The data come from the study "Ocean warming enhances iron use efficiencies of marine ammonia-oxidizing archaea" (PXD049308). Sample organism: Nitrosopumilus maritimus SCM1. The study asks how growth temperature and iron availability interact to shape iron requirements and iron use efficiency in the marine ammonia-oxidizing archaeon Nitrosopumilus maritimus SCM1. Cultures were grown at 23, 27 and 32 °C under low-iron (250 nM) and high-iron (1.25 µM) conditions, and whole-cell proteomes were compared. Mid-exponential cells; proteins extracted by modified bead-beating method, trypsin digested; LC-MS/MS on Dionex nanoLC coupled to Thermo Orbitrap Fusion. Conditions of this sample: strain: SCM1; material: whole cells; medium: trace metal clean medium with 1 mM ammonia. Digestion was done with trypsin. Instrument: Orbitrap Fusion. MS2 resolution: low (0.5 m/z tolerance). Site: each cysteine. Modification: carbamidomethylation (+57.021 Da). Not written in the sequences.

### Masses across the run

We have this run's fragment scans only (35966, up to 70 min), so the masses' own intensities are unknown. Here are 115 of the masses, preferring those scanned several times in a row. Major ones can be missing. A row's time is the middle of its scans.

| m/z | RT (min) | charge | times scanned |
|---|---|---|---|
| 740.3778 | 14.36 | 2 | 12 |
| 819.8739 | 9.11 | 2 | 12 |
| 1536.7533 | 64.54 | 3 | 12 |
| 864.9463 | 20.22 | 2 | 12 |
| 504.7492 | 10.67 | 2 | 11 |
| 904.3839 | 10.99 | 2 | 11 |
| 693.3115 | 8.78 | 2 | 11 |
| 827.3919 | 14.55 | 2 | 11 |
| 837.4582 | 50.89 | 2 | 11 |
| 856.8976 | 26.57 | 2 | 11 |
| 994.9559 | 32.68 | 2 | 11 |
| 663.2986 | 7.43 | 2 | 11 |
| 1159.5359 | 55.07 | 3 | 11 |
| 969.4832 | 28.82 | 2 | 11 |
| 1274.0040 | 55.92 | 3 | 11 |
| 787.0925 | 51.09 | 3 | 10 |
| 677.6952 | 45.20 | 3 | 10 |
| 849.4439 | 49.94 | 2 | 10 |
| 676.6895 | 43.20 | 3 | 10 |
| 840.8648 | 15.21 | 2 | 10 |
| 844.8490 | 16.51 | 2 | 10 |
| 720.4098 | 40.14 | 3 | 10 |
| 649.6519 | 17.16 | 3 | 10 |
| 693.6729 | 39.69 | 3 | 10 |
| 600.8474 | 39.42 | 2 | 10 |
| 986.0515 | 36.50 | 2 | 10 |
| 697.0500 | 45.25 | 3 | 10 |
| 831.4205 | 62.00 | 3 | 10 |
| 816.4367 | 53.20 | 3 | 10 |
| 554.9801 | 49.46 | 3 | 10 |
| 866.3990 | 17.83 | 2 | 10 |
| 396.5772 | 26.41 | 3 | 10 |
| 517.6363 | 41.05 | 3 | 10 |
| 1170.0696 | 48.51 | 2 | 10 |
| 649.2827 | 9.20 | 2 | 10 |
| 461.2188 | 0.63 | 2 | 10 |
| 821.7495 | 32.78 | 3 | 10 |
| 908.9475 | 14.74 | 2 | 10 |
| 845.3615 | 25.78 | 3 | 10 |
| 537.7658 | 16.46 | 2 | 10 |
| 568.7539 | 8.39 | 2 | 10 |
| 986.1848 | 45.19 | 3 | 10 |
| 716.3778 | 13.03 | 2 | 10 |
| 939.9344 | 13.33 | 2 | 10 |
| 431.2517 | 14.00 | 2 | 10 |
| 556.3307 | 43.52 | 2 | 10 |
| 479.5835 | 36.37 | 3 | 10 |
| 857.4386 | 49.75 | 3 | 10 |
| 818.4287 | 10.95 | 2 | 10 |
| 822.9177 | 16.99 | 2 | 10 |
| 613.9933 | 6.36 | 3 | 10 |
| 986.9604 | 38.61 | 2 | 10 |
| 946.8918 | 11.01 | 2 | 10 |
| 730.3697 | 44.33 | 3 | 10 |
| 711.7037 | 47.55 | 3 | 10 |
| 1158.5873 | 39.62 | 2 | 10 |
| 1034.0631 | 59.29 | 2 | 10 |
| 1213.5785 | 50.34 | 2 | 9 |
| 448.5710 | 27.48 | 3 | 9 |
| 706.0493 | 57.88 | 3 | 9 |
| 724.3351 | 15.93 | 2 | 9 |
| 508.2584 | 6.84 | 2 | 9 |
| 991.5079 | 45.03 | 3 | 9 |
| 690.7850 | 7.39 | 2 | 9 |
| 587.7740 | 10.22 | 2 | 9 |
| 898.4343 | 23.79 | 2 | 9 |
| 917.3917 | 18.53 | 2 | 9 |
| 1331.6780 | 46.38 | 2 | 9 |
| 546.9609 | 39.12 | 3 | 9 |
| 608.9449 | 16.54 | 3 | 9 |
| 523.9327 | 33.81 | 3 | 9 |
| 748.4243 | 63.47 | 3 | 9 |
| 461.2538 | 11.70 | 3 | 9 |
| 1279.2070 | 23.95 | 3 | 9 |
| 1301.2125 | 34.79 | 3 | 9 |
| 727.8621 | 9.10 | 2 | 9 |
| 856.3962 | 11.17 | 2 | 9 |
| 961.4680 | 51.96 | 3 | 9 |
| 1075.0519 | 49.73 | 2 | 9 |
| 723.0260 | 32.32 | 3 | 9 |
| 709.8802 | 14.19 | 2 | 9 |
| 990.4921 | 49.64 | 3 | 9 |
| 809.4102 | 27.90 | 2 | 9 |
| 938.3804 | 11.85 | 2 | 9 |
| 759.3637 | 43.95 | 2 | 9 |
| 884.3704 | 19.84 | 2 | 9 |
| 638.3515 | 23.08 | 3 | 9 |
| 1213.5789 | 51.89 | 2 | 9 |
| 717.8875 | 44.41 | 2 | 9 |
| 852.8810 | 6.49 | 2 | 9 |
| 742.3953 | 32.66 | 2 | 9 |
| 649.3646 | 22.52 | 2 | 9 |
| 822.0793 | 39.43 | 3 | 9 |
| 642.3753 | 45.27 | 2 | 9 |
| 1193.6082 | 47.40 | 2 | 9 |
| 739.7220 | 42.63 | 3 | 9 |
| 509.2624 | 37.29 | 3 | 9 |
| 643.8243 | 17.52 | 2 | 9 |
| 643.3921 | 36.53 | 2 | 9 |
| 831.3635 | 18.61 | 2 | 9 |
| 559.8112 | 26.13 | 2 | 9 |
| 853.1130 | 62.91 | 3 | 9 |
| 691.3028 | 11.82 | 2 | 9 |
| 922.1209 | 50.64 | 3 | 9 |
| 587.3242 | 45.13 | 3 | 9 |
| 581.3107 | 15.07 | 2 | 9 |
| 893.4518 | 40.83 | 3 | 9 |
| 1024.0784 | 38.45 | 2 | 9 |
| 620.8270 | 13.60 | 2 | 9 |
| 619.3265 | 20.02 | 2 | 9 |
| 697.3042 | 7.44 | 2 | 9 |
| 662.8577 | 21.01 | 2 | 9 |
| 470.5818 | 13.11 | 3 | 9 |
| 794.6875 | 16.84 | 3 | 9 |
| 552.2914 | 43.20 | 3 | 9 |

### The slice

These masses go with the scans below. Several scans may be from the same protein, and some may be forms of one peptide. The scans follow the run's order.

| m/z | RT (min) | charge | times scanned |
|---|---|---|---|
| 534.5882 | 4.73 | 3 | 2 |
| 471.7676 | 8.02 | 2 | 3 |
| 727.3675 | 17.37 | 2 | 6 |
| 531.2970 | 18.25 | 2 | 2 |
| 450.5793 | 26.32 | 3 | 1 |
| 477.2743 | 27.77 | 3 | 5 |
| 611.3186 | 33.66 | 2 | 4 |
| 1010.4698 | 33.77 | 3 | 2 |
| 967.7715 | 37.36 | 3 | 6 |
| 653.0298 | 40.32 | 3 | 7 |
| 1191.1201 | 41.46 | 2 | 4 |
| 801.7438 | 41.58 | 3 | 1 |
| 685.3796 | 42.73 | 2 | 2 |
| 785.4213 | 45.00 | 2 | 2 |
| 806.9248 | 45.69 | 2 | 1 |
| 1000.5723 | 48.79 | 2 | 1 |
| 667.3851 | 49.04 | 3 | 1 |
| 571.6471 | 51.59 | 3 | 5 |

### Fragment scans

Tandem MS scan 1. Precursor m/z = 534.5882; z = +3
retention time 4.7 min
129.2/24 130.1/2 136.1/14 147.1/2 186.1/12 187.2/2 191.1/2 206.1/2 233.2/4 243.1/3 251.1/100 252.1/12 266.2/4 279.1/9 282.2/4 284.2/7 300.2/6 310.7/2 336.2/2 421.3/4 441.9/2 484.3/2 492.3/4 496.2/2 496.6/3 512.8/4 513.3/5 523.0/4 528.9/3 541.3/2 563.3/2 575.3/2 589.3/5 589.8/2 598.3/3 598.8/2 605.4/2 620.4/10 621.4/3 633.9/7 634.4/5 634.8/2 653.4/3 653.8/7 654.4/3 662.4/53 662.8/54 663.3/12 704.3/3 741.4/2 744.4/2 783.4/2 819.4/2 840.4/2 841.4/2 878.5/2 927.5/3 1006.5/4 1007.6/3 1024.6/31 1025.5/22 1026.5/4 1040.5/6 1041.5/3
Assignment: DYGGGKPSGYGAAHHK, very high, 99%
Protein: Small ribosomal subunit protein eS19 (rps19e, A9A642)
Assignments:
129.2 y1-H2O
136.1 Y immonium
147.1 y1
251.1 a2
266.2 y2-H2O
279.1 b2
282.2 y5(2+)
284.2 y2
310.7 y6(2+)
336.2 b3
421.3 y3
492.3 y4
512.8 y10(2+)
563.3 y5
620.4 y6
621.4 y6 M+1
633.9 y13(2+)
662.4 y14(2+)
783.4 y7
819.4 b9
840.4 y8
927.5 y9
1006.5 y10-H2O
1007.6 y10-H2O M+1
1024.6 y10
1025.5 y10 M+1

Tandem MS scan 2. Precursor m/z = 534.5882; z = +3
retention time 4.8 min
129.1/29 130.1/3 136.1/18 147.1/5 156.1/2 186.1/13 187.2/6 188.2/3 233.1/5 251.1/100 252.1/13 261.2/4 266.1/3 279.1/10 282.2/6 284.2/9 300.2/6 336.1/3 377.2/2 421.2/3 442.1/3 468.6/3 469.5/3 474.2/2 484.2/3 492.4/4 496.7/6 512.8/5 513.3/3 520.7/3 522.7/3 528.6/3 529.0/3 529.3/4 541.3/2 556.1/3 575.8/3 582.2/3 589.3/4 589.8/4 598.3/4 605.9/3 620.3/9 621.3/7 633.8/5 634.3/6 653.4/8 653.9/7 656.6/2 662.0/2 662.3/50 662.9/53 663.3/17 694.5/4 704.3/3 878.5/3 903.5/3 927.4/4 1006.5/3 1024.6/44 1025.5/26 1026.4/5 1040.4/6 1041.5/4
The same precursor as scan 1 and at about the same time. Recurring here: scan 1's y4, y5(2+), y6, y9, y10, y10(2+), y13(2+) and y14(2+).
Assignment: DYGGGKPSGYGAAHHK, very high, 99%
Protein: Small ribosomal subunit protein eS19 (rps19e, A9A642)
Assignments:
129.1 y1-H2O
136.1 Y immonium
147.1 y1
251.1 a2
261.2 b2-H2O
266.1 y2-H2O
279.1 b2
282.2 y5(2+)
284.2 y2
336.1 b3
474.2 y4-H2O
492.4 y4
512.8 y10(2+)
620.3 y6
633.8 y13(2+)
662.3 y14(2+)
927.4 y9
1006.5 y10-H2O
1024.6 y10
1025.5 y10 M+1

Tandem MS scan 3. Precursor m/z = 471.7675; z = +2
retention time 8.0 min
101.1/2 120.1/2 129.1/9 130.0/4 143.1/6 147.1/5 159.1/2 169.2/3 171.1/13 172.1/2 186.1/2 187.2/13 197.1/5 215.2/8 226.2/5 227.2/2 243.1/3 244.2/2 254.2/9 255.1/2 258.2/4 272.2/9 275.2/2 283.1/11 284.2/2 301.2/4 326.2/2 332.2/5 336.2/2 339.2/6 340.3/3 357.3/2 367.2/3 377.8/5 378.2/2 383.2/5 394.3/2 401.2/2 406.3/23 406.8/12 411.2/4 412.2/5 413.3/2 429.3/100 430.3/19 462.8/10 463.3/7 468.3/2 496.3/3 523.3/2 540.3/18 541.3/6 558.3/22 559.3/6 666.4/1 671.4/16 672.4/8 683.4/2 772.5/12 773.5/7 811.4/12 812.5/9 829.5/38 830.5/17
Assignment: LGTLEPGQK, very high, 99%
Protein: Multifunctional fusion protein (rpo1C, A9A460)
Assignments:
129.1 y1-H2O
143.1 a2
147.1 y1
171.1 b2
215.2 y4(2+)
254.2 b3-H2O
258.2 y2-NH3
272.2 b3
275.2 y2
332.2 y3
357.3 a4
367.2 b4-H2O
406.3 y8-H2O(2+)
412.2 y4-NH3
413.3 y4-NH3 M+1
429.3 y4
430.3 y4 M+1
462.8 precursor-H2O(2+)
496.3 b5-H2O
540.3 y5-H2O
558.3 y5
559.3 y5 M+1
671.4 y6
672.4 y6 M+1
772.5 y7
773.5 y7 M+1
811.4 y8-H2O
829.5 y8
830.5 y8 M+1

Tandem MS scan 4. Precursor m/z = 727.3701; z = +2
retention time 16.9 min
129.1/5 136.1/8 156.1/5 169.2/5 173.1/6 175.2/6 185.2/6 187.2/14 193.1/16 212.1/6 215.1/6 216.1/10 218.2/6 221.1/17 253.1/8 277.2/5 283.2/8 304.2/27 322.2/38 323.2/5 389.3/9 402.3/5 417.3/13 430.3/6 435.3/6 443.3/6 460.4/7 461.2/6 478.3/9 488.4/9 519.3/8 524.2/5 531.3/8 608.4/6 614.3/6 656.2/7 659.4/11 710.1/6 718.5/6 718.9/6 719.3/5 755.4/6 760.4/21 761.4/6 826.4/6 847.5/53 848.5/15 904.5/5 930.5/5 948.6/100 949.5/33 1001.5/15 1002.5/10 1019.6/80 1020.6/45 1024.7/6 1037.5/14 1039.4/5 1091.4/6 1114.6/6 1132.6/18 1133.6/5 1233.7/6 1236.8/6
Assignment: GYTLATSTQENLR, very high, 99%
Protein: Histidine kinase (Nmar_0556, A9A239)
Assignments:
136.1 Y immonium
175.2 y1
193.1 a2
221.1 b2
304.2 b3-H2O
322.2 b3
402.3 y3
417.3 b4-H2O
435.3 b4
478.3 a5
488.4 b5-H2O
531.3 y4
659.4 y5
718.5 precursor-H2O(2+)
760.4 y6
761.4 y6 M+1
847.5 y7
848.5 y7 M+1
930.5 y8-H2O
948.6 y8
949.5 y8 M+1
1001.5 y9-H2O
1019.6 y9
1020.6 y9 M+1
1114.6 y10-H2O
1132.6 y10
1133.6 y10 M+1
1233.7 y11

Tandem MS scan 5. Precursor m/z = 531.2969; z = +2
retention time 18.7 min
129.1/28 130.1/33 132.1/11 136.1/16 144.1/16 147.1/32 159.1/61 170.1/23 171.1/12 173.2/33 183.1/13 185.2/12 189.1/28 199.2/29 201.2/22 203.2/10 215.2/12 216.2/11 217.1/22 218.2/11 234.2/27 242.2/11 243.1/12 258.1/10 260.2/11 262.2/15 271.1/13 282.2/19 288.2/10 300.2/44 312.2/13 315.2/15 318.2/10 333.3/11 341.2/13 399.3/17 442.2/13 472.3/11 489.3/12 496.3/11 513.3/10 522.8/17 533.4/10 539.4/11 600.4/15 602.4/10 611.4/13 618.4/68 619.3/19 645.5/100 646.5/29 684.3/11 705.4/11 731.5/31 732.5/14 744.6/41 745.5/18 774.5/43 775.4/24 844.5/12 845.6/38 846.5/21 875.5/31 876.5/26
Assignment: DTTVISNLAK, very high, 99%
Protein: Poly(3-hydroxyalkanoate) polymerase subunit PhaC (Nmar_0991, A9A3F5)
Assignments:
129.1 y1-H2O
130.1 y1-NH3
147.1 y1
189.1 a2
199.2 b2-H2O
201.2 y2-NH3
217.1 b2
218.2 y2
300.2 b3-H2O
318.2 b3
399.3 b4-H2O
645.5 y6
646.5 y6 M+1
731.5 b7
732.5 b7 M+1
744.6 y7
745.5 y7 M+1
844.5 b8
845.6 y8
846.5 y8 M+1

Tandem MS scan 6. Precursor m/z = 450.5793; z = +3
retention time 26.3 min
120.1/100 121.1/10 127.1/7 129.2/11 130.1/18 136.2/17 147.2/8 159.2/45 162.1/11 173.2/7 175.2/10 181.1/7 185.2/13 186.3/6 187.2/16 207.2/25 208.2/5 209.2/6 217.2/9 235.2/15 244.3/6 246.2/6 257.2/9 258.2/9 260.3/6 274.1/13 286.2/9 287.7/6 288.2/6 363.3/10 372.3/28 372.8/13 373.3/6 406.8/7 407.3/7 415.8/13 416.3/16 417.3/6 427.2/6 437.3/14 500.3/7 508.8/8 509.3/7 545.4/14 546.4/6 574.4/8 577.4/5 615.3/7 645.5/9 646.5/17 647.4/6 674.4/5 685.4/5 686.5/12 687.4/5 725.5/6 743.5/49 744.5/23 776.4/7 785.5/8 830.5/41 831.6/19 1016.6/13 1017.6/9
Assignment: FSVWSPTEIRK, very high, 99%
Protein: Multifunctional fusion protein (rpo1C, A9A460)
Assignments:
120.1 F immonium
129.2 y1-H2O
130.1 y1-NH3
147.2 y1
159.2 W immonium
207.2 a2
217.2 b2-H2O
235.2 b2
286.2 y2-NH3
363.3 y6-H2O(2+)
372.3 y6(2+)
406.8 y7-H2O(2+)
415.8 y7(2+)
416.3 y3
508.8 y8(2+)
545.4 y4
546.4 y4 M+1
646.5 y5
647.4 y5 M+1
725.5 y6-H2O
743.5 y6
744.5 y6 M+1
830.5 y7
831.6 y7 M+1
1016.6 y8
1017.6 y8 M+1

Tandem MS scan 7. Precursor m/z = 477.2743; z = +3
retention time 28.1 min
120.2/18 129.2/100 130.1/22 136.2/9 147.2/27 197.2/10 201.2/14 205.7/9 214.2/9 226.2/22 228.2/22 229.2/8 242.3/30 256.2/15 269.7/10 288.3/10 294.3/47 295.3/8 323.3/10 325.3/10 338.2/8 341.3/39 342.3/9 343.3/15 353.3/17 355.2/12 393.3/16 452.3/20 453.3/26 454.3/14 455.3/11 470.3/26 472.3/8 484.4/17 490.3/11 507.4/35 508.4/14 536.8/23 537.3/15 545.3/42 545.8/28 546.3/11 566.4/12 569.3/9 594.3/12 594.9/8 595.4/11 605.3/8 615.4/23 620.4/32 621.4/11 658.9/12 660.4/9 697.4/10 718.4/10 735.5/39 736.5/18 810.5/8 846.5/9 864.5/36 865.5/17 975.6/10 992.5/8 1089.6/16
Assignment: LKVPQEDLNVFK, very high, 99%
Protein: Multifunctional fusion protein (rpo1C, A9A460)
Assignments:
120.2 F immonium
129.2 y1-H2O
147.2 y1
197.2 y3(2+)
214.2 a2
242.3 b2
294.3 y2
323.3 b3-H2O
341.3 b3
393.3 y3
490.3 y4-NH3
507.4 y4
508.4 y4 M+1
545.3 y9(2+)
566.4 b5
594.9 y10(2+)
620.4 y5
621.4 y5 M+1
658.9 y11(2+)
718.4 y6-NH3
735.5 y6
736.5 y6 M+1
810.5 b7
846.5 y7-H2O
864.5 y7
865.5 y7 M+1
975.6 y8-NH3
992.5 y8
1089.6 y9

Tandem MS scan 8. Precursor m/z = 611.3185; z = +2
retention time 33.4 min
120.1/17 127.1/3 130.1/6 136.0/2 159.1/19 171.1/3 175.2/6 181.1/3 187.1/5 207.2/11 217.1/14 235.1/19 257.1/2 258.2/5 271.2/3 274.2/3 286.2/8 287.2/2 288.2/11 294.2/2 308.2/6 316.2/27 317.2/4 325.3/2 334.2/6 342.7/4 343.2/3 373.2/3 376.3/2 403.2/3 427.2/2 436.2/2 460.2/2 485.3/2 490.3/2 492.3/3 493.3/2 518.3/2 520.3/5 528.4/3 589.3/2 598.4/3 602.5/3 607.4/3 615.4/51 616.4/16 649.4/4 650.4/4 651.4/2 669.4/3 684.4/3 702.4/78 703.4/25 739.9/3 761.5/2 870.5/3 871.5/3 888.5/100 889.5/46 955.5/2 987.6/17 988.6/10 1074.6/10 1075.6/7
Compared with scan 6, the neutral mass is about 128.09 Da lighter. The peaks in common include scan 6's b2. Moved by the same mass, divided by the ion's charge: scan 6's y3 to 288.2 (y2 here), y5 to 518.3 (y4 here), y6 to 615.4 (y5 here), y6(2+) to 308.2 (y5(2+) here), y7 to 702.4 (y6 here).
Assignment: FSVWSPTEIR, very high, 99%
Protein: Multifunctional fusion protein (rpo1C, A9A460)
Assignments:
159.1 W immonium
175.2 y1
207.2 a2
217.1 b2-H2O
235.1 b2
271.2 y2-NH3
288.2 y2
308.2 y5(2+)
316.2 b3-H2O
334.2 b3
492.3 a4
518.3 y4
520.3 b4
589.3 b5-H2O
598.4 y5-NH3
602.5 precursor-H2O(2+)
607.4 b5
615.4 y5
616.4 y5 M+1
684.4 y6-H2O
702.4 y6
703.4 y6 M+1
870.5 y7-H2O
888.5 y7
889.5 y7 M+1
987.6 y8
988.6 y8 M+1
1074.6 y9
1075.6 y9 M+1

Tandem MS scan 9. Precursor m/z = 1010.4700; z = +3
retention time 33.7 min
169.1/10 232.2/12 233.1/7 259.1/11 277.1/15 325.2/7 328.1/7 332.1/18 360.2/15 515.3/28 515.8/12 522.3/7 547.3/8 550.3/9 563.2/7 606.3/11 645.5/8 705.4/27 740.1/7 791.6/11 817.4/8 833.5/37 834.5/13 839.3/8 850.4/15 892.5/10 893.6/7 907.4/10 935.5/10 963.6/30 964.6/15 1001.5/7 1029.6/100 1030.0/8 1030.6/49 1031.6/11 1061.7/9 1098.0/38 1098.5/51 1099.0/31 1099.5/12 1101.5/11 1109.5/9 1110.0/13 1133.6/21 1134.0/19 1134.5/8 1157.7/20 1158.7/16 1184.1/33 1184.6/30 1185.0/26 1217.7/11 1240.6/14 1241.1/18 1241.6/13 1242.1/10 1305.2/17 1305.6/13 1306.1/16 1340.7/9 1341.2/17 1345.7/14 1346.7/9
Assignment: KYSVAEITAPETYDEDGMPVQGGLMDGR, high, 90%
Protein: Multifunctional fusion protein (rpo1C, A9A460)
Assignments:
232.2 y2
515.3 y10(2+)
705.4 y7
791.6 b7
833.5 y8
834.5 y8 M+1
892.5 b8
893.6 b8 M+1
935.5 b17(2+) or a9
963.6 b9
964.6 b9 M+1
1029.6 y10
1217.7 y12
1241.1 y23(2+)

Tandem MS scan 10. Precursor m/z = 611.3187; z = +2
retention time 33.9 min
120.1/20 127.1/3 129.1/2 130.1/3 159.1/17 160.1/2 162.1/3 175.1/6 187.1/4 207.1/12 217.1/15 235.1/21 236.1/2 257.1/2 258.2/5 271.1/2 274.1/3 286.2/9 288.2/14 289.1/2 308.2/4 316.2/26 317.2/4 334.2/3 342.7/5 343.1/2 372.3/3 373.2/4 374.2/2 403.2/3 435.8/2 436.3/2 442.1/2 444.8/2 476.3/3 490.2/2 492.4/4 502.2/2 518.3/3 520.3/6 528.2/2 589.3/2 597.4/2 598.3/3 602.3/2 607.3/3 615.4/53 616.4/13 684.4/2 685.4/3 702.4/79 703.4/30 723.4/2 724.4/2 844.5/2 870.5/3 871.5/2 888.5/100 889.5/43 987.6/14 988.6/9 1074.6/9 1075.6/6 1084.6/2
The same precursor as scan 8 and at about the same time. Shared peaks include scan 8's y2, y4, y5, y5(2+), y6, y7, y8 and y9.
Assignment: FSVWSPTEIR, very high, 99%
Protein: Multifunctional fusion protein (rpo1C, A9A460)
Assignments:
159.1 W immonium
175.1 y1
207.1 a2
217.1 b2-H2O
235.1 b2
271.1 y2-NH3
288.2 y2
308.2 y5(2+)
316.2 b3-H2O
334.2 b3
492.4 a4
502.2 b4-H2O
518.3 y4
520.3 b4
589.3 b5-H2O
597.4 y5-H2O
598.3 y5-NH3
607.3 b5
615.4 y5
616.4 y5 M+1
684.4 y6-H2O
685.4 y6-NH3
702.4 y6
703.4 y6 M+1
870.5 y7-H2O
888.5 y7
889.5 y7 M+1
987.6 y8
988.6 y8 M+1
1074.6 y9
1075.6 y9 M+1

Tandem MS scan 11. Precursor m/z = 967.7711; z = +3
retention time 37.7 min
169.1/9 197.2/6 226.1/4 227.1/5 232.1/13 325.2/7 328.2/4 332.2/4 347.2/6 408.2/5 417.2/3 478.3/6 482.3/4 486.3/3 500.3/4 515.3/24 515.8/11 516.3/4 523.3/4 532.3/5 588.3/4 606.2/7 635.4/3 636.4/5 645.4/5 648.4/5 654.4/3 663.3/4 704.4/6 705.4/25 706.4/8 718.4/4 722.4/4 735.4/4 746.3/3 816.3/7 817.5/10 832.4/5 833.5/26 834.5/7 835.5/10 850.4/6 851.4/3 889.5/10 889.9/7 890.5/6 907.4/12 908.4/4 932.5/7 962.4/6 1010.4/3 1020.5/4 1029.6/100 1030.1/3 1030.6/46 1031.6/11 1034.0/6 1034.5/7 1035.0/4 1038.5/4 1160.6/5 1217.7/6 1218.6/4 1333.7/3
Against scan 9, this peptide measures about 128.10 Da lighter. Recurring here: that scan's y2, y7, y8, y10, y10(2+) and y12. Moved by the same mass: scan 9's b7 to 663.3 (b6 here), b9 to 835.5 (b8 here).
Assignment: YSVAEITAPETYDEDGMPVQGGLMDGR, high, 90%
Protein: Multifunctional fusion protein (rpo1C, A9A460)
Assignments:
232.1 y2
347.2 y3
417.2 y8(2+)
478.3 y4
515.3 y10(2+)
532.3 b5-H2O
645.4 b6-H2O
648.4 y6
663.3 b6
705.4 y7
706.4 y7 M+1
817.5 b8-H2O
833.5 y8
834.5 y8 M+1
835.5 b8
1029.6 y10
1034.0 y19(2+)
1160.6 y11
1217.7 y12
1218.6 y12 M+1

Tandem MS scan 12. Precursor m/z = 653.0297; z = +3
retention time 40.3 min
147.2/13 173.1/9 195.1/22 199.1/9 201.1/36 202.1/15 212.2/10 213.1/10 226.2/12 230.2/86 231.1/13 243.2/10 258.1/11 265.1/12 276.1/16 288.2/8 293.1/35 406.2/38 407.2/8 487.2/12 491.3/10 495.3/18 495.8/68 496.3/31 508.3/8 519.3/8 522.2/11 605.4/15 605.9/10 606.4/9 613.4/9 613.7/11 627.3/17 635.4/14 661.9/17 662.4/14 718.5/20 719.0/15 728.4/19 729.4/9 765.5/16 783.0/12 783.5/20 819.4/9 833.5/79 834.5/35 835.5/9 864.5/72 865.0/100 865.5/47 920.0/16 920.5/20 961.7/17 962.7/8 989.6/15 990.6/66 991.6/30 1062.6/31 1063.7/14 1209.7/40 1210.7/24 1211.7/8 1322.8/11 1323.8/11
Assignment: TQYELIFTKPTIFVEK, very high, 99%
Protein: Multifunctional fusion protein (rpo1C, A9A460)
Assignments:
147.2 y1
212.2 b2-H2O
213.1 b2-NH3
230.2 b2
276.1 y2
522.2 b4 or y4
605.4 y10(2+)
635.4 b5 or y5
661.9 b11(2+) or y11(2+)
783.0 y13(2+) or b13-H2O(2+)
833.5 y7
834.5 y7 M+1
864.5 y14(2+)
961.7 y8
962.7 y8 M+1
1062.6 y9
1063.7 y9 M+1
1209.7 y10
1210.7 y10 M+1
1322.8 y11
1323.8 y11 M+1

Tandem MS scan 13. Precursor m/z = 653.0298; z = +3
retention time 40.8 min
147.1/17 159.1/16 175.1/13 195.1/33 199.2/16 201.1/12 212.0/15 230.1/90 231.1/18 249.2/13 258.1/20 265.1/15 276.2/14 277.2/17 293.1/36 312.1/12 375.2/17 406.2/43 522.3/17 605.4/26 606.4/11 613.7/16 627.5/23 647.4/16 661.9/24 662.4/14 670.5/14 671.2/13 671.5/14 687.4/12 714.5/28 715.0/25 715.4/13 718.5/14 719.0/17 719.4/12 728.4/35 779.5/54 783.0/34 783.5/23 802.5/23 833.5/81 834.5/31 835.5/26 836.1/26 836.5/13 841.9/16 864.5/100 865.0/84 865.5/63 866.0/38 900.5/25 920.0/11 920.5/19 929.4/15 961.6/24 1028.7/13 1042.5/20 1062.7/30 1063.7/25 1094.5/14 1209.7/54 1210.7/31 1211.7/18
The same precursor as scan 12 and at about the same time. Shared peaks include that scan's y1, y2, y7, y8, y9, y10, y10(2+) and y14(2+).
Assignment: TQYELIFTKPTIFVEK, very high, 99%
Protein: Multifunctional fusion protein (rpo1C, A9A460)
Assignments:
147.1 y1
212.0 b2-H2O
230.1 b2
276.2 y2
375.2 y3
522.3 y4
605.4 y10(2+)
647.4 precursor-H2O(3+)
661.9 b11(2+) or y11(2+)
783.0 y13(2+)
833.5 y7
834.5 y7 M+1
864.5 y14(2+)
961.6 y8
1062.7 y9
1063.7 y9 M+1
1209.7 y10
1210.7 y10 M+1

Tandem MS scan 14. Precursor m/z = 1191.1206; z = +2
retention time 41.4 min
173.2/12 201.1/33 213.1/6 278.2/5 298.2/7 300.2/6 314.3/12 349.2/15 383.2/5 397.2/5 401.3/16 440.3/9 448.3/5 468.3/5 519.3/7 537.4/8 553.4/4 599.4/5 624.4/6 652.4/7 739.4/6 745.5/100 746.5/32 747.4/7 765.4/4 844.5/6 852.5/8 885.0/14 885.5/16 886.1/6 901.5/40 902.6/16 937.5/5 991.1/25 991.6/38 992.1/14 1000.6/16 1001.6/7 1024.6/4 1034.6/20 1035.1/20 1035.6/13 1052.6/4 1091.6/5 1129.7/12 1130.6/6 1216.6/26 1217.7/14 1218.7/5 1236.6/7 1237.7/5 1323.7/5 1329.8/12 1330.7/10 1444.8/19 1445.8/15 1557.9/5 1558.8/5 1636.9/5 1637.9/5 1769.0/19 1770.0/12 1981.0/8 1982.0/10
Assignment: TVISPDPNLDLSEVGVPEAVAMK, very high, 99%
Protein: Multifunctional fusion protein (rpo1C, A9A460)
Assignments:
173.2 a2
201.1 b2
278.2 y2
314.3 b3
349.2 y3
383.2 b4-H2O
401.3 b4
448.3 y4
519.3 y5
745.5 y7
746.5 y7 M+1
844.5 y8
885.0 y17(2+)
901.5 y9
902.6 y9 M+1
937.5 b9
991.1 y19(2+)
1000.6 y10
1001.6 y10 M+1
1024.6 a10
1034.6 b10-H2O
1052.6 b10
1129.7 y11
1130.6 y11 M+1
1216.6 y12
1217.7 y12 M+1
1329.8 y13
1330.7 y13 M+1
1444.8 y14
1445.8 y14 M+1
1557.9 y15
1558.8 y15 M+1
1636.9 b16
1637.9 b16 M+1
1769.0 y17
1770.0 y17 M+1
1981.0 y19
1982.0 y19 M+1

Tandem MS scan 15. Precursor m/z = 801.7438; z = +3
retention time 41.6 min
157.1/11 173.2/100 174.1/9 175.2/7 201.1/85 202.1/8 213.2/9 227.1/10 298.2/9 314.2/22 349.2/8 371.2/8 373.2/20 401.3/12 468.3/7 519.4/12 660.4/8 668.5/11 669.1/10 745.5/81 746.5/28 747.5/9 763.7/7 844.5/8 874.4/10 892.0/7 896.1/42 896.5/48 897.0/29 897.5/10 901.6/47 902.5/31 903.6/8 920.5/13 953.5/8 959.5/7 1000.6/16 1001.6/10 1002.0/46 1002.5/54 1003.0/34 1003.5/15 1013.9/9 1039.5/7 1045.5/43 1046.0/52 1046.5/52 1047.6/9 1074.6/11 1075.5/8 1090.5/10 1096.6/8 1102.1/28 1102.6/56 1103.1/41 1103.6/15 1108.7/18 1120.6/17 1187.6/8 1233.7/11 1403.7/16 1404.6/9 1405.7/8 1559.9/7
Compared with scan 14, this peptide measures about 21.98 Da heavier. Recurring here: that scan's b3, b4, y3, y5, y7, y8, y9 and y10. Shifted by that mass, divided by the ion's charge: that scan's b9 to 959.5, b10 to 1074.6, y19(2+) to 1002.0.
Assignment: TVISPDPNLDLSEVGVPEAVAMK plus a sodium ion in place of a proton (+21.982 Da), site not determined, high, 90%
Protein: Multifunctional fusion protein (rpo1C, A9A460)
Assignments:
173.2 a2
201.1 b2
314.2 b3
349.2 y3
401.3 b4
519.4 y5
745.5 y7
746.5 y7 M+1
844.5 y8
901.6 y9
902.5 y9 M+1
953.5 y18(2+)
959.5 b9
1000.6 y10
1001.6 y10 M+1
1002.0 y19(2+)
1045.5 y20(2+)
1046.5 a10
1074.6 b10
1075.5 b10 M+1
1102.1 y21(2+)
1187.6 b11
1403.7 b13
1404.6 b13 M+1
1559.9 b15

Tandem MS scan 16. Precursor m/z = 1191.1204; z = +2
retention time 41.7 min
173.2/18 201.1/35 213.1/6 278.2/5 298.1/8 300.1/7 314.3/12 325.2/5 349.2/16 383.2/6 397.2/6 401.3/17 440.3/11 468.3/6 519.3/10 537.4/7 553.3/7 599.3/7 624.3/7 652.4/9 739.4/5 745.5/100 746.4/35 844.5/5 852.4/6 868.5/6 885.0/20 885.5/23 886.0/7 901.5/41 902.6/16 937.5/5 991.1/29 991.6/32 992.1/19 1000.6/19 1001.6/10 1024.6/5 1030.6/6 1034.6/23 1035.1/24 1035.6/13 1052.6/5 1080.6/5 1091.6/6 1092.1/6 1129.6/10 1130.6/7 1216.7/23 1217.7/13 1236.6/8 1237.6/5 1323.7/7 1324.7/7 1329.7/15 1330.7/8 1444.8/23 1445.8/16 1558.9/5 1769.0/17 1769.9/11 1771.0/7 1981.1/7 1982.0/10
The same precursor as scan 14 and at about the same time. The peaks in common include that scan's y11, y12, y13, y14, y17, y17(2+), y19 and y19(2+).
Assignment: TVISPDPNLDLSEVGVPEAVAMK, very high, 99%
Protein: Multifunctional fusion protein (rpo1C, A9A460)
Assignments:
173.2 a2
201.1 b2
278.2 y2
314.3 b3
349.2 y3
383.2 b4-H2O
401.3 b4
519.3 y5
745.5 y7
746.4 y7 M+1
844.5 y8
885.5 y17(2+)
901.5 y9
902.6 y9 M+1
937.5 b9
991.1 y19(2+)
1000.6 y10
1001.6 y10 M+1
1024.6 a10
1034.6 b10-H2O
1052.6 b10
1129.6 y11
1130.6 y11 M+1
1216.7 y12
1217.7 y12 M+1
1329.7 y13
1330.7 y13 M+1
1444.8 y14
1445.8 y14 M+1
1769.0 y17
1769.9 y17 M+1
1981.1 y19
1982.0 y19 M+1

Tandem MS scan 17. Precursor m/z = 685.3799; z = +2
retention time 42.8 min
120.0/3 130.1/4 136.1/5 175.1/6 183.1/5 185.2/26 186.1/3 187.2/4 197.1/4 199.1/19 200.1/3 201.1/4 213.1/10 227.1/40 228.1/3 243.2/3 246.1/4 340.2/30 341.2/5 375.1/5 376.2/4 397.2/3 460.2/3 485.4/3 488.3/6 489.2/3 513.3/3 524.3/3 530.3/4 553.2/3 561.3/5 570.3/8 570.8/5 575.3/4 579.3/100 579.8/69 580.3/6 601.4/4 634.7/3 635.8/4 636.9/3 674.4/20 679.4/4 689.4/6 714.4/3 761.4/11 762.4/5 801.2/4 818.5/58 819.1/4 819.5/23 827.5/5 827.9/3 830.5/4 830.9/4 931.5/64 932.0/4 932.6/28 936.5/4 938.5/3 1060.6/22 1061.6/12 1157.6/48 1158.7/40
Assignment: VLPELGSWLAER, very high, 99%
Protein: Poly(3-hydroxyalkanoate) polymerase subunit PhaC (Nmar_0991, A9A3F5)
Assignments:
175.1 y1
185.2 a2
213.1 b2
375.1 y3
488.3 y4
524.3 a5
570.3 y10-H2O(2+)
579.3 y10(2+)
674.4 y5
761.4 y6
762.4 y6 M+1
818.5 y7
931.5 y8
1060.6 y9
1061.6 y9 M+1
1157.6 y10
1158.7 y10 M+1

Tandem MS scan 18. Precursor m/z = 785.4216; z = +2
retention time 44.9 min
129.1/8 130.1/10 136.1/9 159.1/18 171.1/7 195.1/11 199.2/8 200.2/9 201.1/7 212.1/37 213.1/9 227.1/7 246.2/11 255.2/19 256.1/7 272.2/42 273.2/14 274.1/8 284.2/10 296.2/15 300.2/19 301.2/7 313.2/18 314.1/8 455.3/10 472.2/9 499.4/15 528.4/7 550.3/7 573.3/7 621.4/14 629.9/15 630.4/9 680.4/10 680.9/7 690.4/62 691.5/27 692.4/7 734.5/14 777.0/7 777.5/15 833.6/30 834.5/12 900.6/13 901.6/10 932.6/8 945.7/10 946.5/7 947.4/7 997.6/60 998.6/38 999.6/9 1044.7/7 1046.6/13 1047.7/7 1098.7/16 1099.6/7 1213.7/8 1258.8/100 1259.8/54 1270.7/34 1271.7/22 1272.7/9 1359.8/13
Assignment: WLGDTPPIPGELFK, very high, 99%
Protein: Poly(3-hydroxyalkanoate) polymerase subunit PhaC (Nmar_0991, A9A3F5)
Assignments:
129.1 y1-H2O
130.1 y1-NH3
272.2 a2
300.2 b2
455.3 b4-NH3
472.2 b4
499.4 y9(2+)
573.3 b5
690.4 y6
691.5 y6 M+1
900.6 y8
997.6 y9
998.6 y9 M+1
1098.7 y10
1099.6 y10 M+1
1213.7 y11
1258.8 b12-H2O
1259.8 b12-H2O M+1
1270.7 y12
1271.7 y12 M+1

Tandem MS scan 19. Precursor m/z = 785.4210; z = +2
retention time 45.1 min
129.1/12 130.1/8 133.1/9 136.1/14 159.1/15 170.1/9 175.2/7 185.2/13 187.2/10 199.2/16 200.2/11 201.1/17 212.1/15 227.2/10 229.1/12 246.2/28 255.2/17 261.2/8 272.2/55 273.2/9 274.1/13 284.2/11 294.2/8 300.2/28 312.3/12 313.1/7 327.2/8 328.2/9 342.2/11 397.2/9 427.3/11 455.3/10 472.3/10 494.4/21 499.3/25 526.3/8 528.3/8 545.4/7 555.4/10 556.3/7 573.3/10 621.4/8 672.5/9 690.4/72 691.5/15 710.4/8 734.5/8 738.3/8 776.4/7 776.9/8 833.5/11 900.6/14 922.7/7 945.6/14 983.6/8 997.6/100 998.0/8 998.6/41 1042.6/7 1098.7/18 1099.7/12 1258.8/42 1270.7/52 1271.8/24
The same precursor as scan 18 and at about the same time. Shared peaks include that scan's b4, b5, y6, y8, y9, y9(2+), y10 and y12.
Assignment: WLGDTPPIPGELFK, high, 90%
Protein: Poly(3-hydroxyalkanoate) polymerase subunit PhaC (Nmar_0991, A9A3F5)
Assignments:
129.1 y1-H2O
272.2 a2
294.2 y2
300.2 b2
472.3 b4
499.3 y9(2+)
545.4 a5
555.4 b5-H2O
573.3 b5
672.5 y6-H2O
690.4 y6
691.5 y6 M+1
776.4 precursor-H2O(2+)
900.6 y8
997.6 y9
1098.7 y10
1099.7 y10 M+1
1270.7 y12
1271.8 y12 M+1

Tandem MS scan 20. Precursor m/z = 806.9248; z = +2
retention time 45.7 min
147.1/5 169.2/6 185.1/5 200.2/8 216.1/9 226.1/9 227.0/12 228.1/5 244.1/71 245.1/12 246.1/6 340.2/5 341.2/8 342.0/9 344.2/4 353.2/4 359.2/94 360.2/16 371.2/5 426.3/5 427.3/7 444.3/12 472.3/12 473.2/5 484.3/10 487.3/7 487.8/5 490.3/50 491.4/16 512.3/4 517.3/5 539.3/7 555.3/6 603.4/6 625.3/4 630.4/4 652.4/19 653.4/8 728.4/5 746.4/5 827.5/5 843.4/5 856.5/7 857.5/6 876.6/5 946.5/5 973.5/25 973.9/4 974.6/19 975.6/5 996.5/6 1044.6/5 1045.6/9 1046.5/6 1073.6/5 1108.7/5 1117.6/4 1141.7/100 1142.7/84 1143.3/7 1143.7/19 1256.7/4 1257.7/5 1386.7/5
Assignment: NEDIPAPSWIPFVK, very high, 99%
Protein: Small ribosomal subunit protein eS19 (rps19e, A9A642)
Assignments:
147.1 y1
216.1 a2
226.1 b2-H2O
227.0 b2-NH3
244.1 b2
341.2 b3-H2O
342.0 b3-NH3
359.2 b3
360.2 b3 M+1
444.3 a4
472.3 b4
473.2 b4 M+1
487.3 y8(2+)
490.3 y4
491.4 y4 M+1
603.4 y5
876.6 y7
973.5 y8
1044.6 y9
1141.7 y10
1142.7 y10 M+1

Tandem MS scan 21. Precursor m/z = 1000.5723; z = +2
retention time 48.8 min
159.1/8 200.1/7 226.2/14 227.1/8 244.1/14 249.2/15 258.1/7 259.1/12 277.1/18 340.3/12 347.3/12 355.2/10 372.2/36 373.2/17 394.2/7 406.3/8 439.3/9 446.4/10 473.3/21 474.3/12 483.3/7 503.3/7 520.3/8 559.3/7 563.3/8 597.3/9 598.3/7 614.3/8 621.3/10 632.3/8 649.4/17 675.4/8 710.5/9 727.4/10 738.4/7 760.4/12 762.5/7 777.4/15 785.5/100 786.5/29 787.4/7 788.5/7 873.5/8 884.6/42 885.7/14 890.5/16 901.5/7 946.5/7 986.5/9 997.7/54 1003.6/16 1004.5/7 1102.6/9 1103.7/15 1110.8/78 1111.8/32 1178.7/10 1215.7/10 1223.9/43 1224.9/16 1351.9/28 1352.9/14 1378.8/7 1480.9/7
Assignment: YIENEQIILVPEIVSLK, very high, 99%
Protein: Histidine kinase (Nmar_0556, A9A239)
Assignments:
249.2 a2
259.1 b2-H2O
277.1 b2
347.3 y3
406.3 b3
446.4 y4
503.3 b4-NH3
520.3 b4
559.3 y5
621.3 a5
632.3 b5-NH3
649.4 b5
760.4 b6-NH3
777.4 b6
785.5 y7
786.5 y7 M+1
873.5 b7-NH3
884.6 y8
885.7 y8 M+1
890.5 b7
986.5 b8-NH3
997.7 y9
1003.6 b8
1004.5 b8 M+1
1110.8 y10
1111.8 y10 M+1
1215.7 b10
1223.9 y11
1224.9 y11 M+1
1351.9 y12
1352.9 y12 M+1
1480.9 y13

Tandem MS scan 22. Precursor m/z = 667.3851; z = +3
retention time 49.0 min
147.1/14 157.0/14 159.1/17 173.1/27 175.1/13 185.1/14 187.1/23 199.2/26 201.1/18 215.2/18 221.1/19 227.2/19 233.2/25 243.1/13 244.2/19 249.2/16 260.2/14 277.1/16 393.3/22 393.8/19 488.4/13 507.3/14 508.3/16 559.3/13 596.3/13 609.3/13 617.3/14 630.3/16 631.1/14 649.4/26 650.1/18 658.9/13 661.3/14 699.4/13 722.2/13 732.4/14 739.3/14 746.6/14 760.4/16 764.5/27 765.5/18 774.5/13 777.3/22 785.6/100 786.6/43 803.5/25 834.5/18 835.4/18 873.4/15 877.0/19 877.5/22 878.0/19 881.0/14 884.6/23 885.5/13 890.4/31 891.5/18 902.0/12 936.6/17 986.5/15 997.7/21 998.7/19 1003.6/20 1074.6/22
Same neutral mass as scan 21, at another charge and at about the same time. Recurring here: that scan's b2, b5, b6, b7, b8, y7, y8 and y9.
Assignment: YIENEQIILVPEIVSLK, very high, 99%
Protein: Histidine kinase (Nmar_0556, A9A239)
Assignments:
147.1 y1
249.2 a2
260.2 y2
277.1 b2
393.3 y7(2+)
649.4 b5
760.4 b6-NH3
777.3 b6
785.6 y7
786.6 y7 M+1
873.4 b7-NH3
884.6 y8
885.5 y8 M+1
890.4 b7
891.5 b7 M+1
997.7 y9
1003.6 b8

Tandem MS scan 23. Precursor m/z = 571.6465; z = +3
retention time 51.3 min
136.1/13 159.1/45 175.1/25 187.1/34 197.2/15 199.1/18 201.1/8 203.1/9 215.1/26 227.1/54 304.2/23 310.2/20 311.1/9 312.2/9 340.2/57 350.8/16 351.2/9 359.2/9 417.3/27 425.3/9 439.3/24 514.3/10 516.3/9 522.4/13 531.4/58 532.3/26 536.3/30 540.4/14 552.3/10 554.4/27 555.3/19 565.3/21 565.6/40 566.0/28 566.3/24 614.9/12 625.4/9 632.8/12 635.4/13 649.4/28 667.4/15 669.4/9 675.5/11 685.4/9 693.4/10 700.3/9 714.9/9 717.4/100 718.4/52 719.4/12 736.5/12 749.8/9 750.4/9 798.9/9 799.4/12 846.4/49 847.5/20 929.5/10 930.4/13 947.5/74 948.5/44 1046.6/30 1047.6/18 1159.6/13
Assignment: LTIPEIVTEWNIER, very high, 99%
Protein: Multifunctional fusion protein (rpo1C, A9A460)
Assignments:
159.1 W immonium
175.1 y1
187.1 a2
197.2 b2-H2O
215.1 b2
304.2 y2
310.2 b3-H2O
417.3 y3
425.3 b4
514.3 y4-NH3
531.4 y4
532.3 y4 M+1
536.3 b5-H2O
554.4 b5
565.6 precursor-H2O(3+)
667.4 b6
693.4 y11(2+)
700.3 y5-NH3
717.4 y5
718.4 y5 M+1
749.8 y12(2+)
846.4 y6
847.5 y6 M+1
929.5 y7-H2O
947.5 y7
948.5 y7 M+1
1046.6 y8
1047.6 y8 M+1
1159.6 y9

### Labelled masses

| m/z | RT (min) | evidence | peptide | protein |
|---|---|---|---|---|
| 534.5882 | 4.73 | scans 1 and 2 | DYGGGKPSGYGAAHHK | rps19e |
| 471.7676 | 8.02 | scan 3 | LGTLEPGQK | rpo1C |
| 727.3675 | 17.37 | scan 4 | GYTLATSTQENLR | Histidine kinase (A9A239) |
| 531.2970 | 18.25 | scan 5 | DTTVISNLAK | Poly(3-hydroxyalkanoate) polymerase subunit PhaC (A9A3F5) |
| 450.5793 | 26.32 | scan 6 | FSVWSPTEIRK | rpo1C |
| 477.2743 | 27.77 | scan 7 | LKVPQEDLNVFK | rpo1C |
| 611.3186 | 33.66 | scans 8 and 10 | FSVWSPTEIR | rpo1C |
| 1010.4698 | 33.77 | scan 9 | KYSVAEITAPETYDEDGMPVQGGLMDGR | rpo1C |
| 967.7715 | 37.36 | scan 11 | YSVAEITAPETYDEDGMPVQGGLMDGR | rpo1C |
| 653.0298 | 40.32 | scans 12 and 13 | TQYELIFTKPTIFVEK | rpo1C |
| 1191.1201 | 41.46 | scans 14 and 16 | TVISPDPNLDLSEVGVPEAVAMK | rpo1C |
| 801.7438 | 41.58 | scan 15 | TVISPDPNLDLSEVGVPEAVAMK plus a sodium ion in place of a proton (+21.982 Da), site not determined | rpo1C |
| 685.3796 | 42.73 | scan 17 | VLPELGSWLAER | Poly(3-hydroxyalkanoate) polymerase subunit PhaC (A9A3F5) |
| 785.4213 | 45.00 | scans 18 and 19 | WLGDTPPIPGELFK | Poly(3-hydroxyalkanoate) polymerase subunit PhaC (A9A3F5) |
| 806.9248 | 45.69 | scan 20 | NEDIPAPSWIPFVK | rps19e |
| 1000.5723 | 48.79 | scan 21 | YIENEQIILVPEIVSLK | Histidine kinase (A9A239) |
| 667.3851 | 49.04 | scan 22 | YIENEQIILVPEIVSLK | Histidine kinase (A9A239) |
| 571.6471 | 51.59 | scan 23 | LTIPEIVTEWNIER | rpo1C |

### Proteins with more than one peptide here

- Scans 1, 2 and 20: 2 peptides of Small ribosomal subunit protein eS19 (rps19e, A9A642). These scans cover residues 22-35 and 75-90 of its 150 residues.
- Scans 3, 6, 7, 8, 9, 10, 11, 12, 13, 14, 15, 16 and 23: 9 peptides of Multifunctional fusion protein (rpo1C, A9A460). These scans cover residues 14-60, 107-118, 155-170 and 327-363 of its 1263 residues.
- Scans 4, 21 and 22: 2 peptides of Histidine kinase (Nmar_0556, A9A239). These scans cover residues 67-79 and 114-130 of its 826 residues.
- Scans 5, 17, 18 and 19: 3 peptides of Poly(3-hydroxyalkanoate) polymerase subunit PhaC (Nmar_0991, A9A3F5). These scans cover residues 179-188, 246-259 and 342-353 of its 354 residues.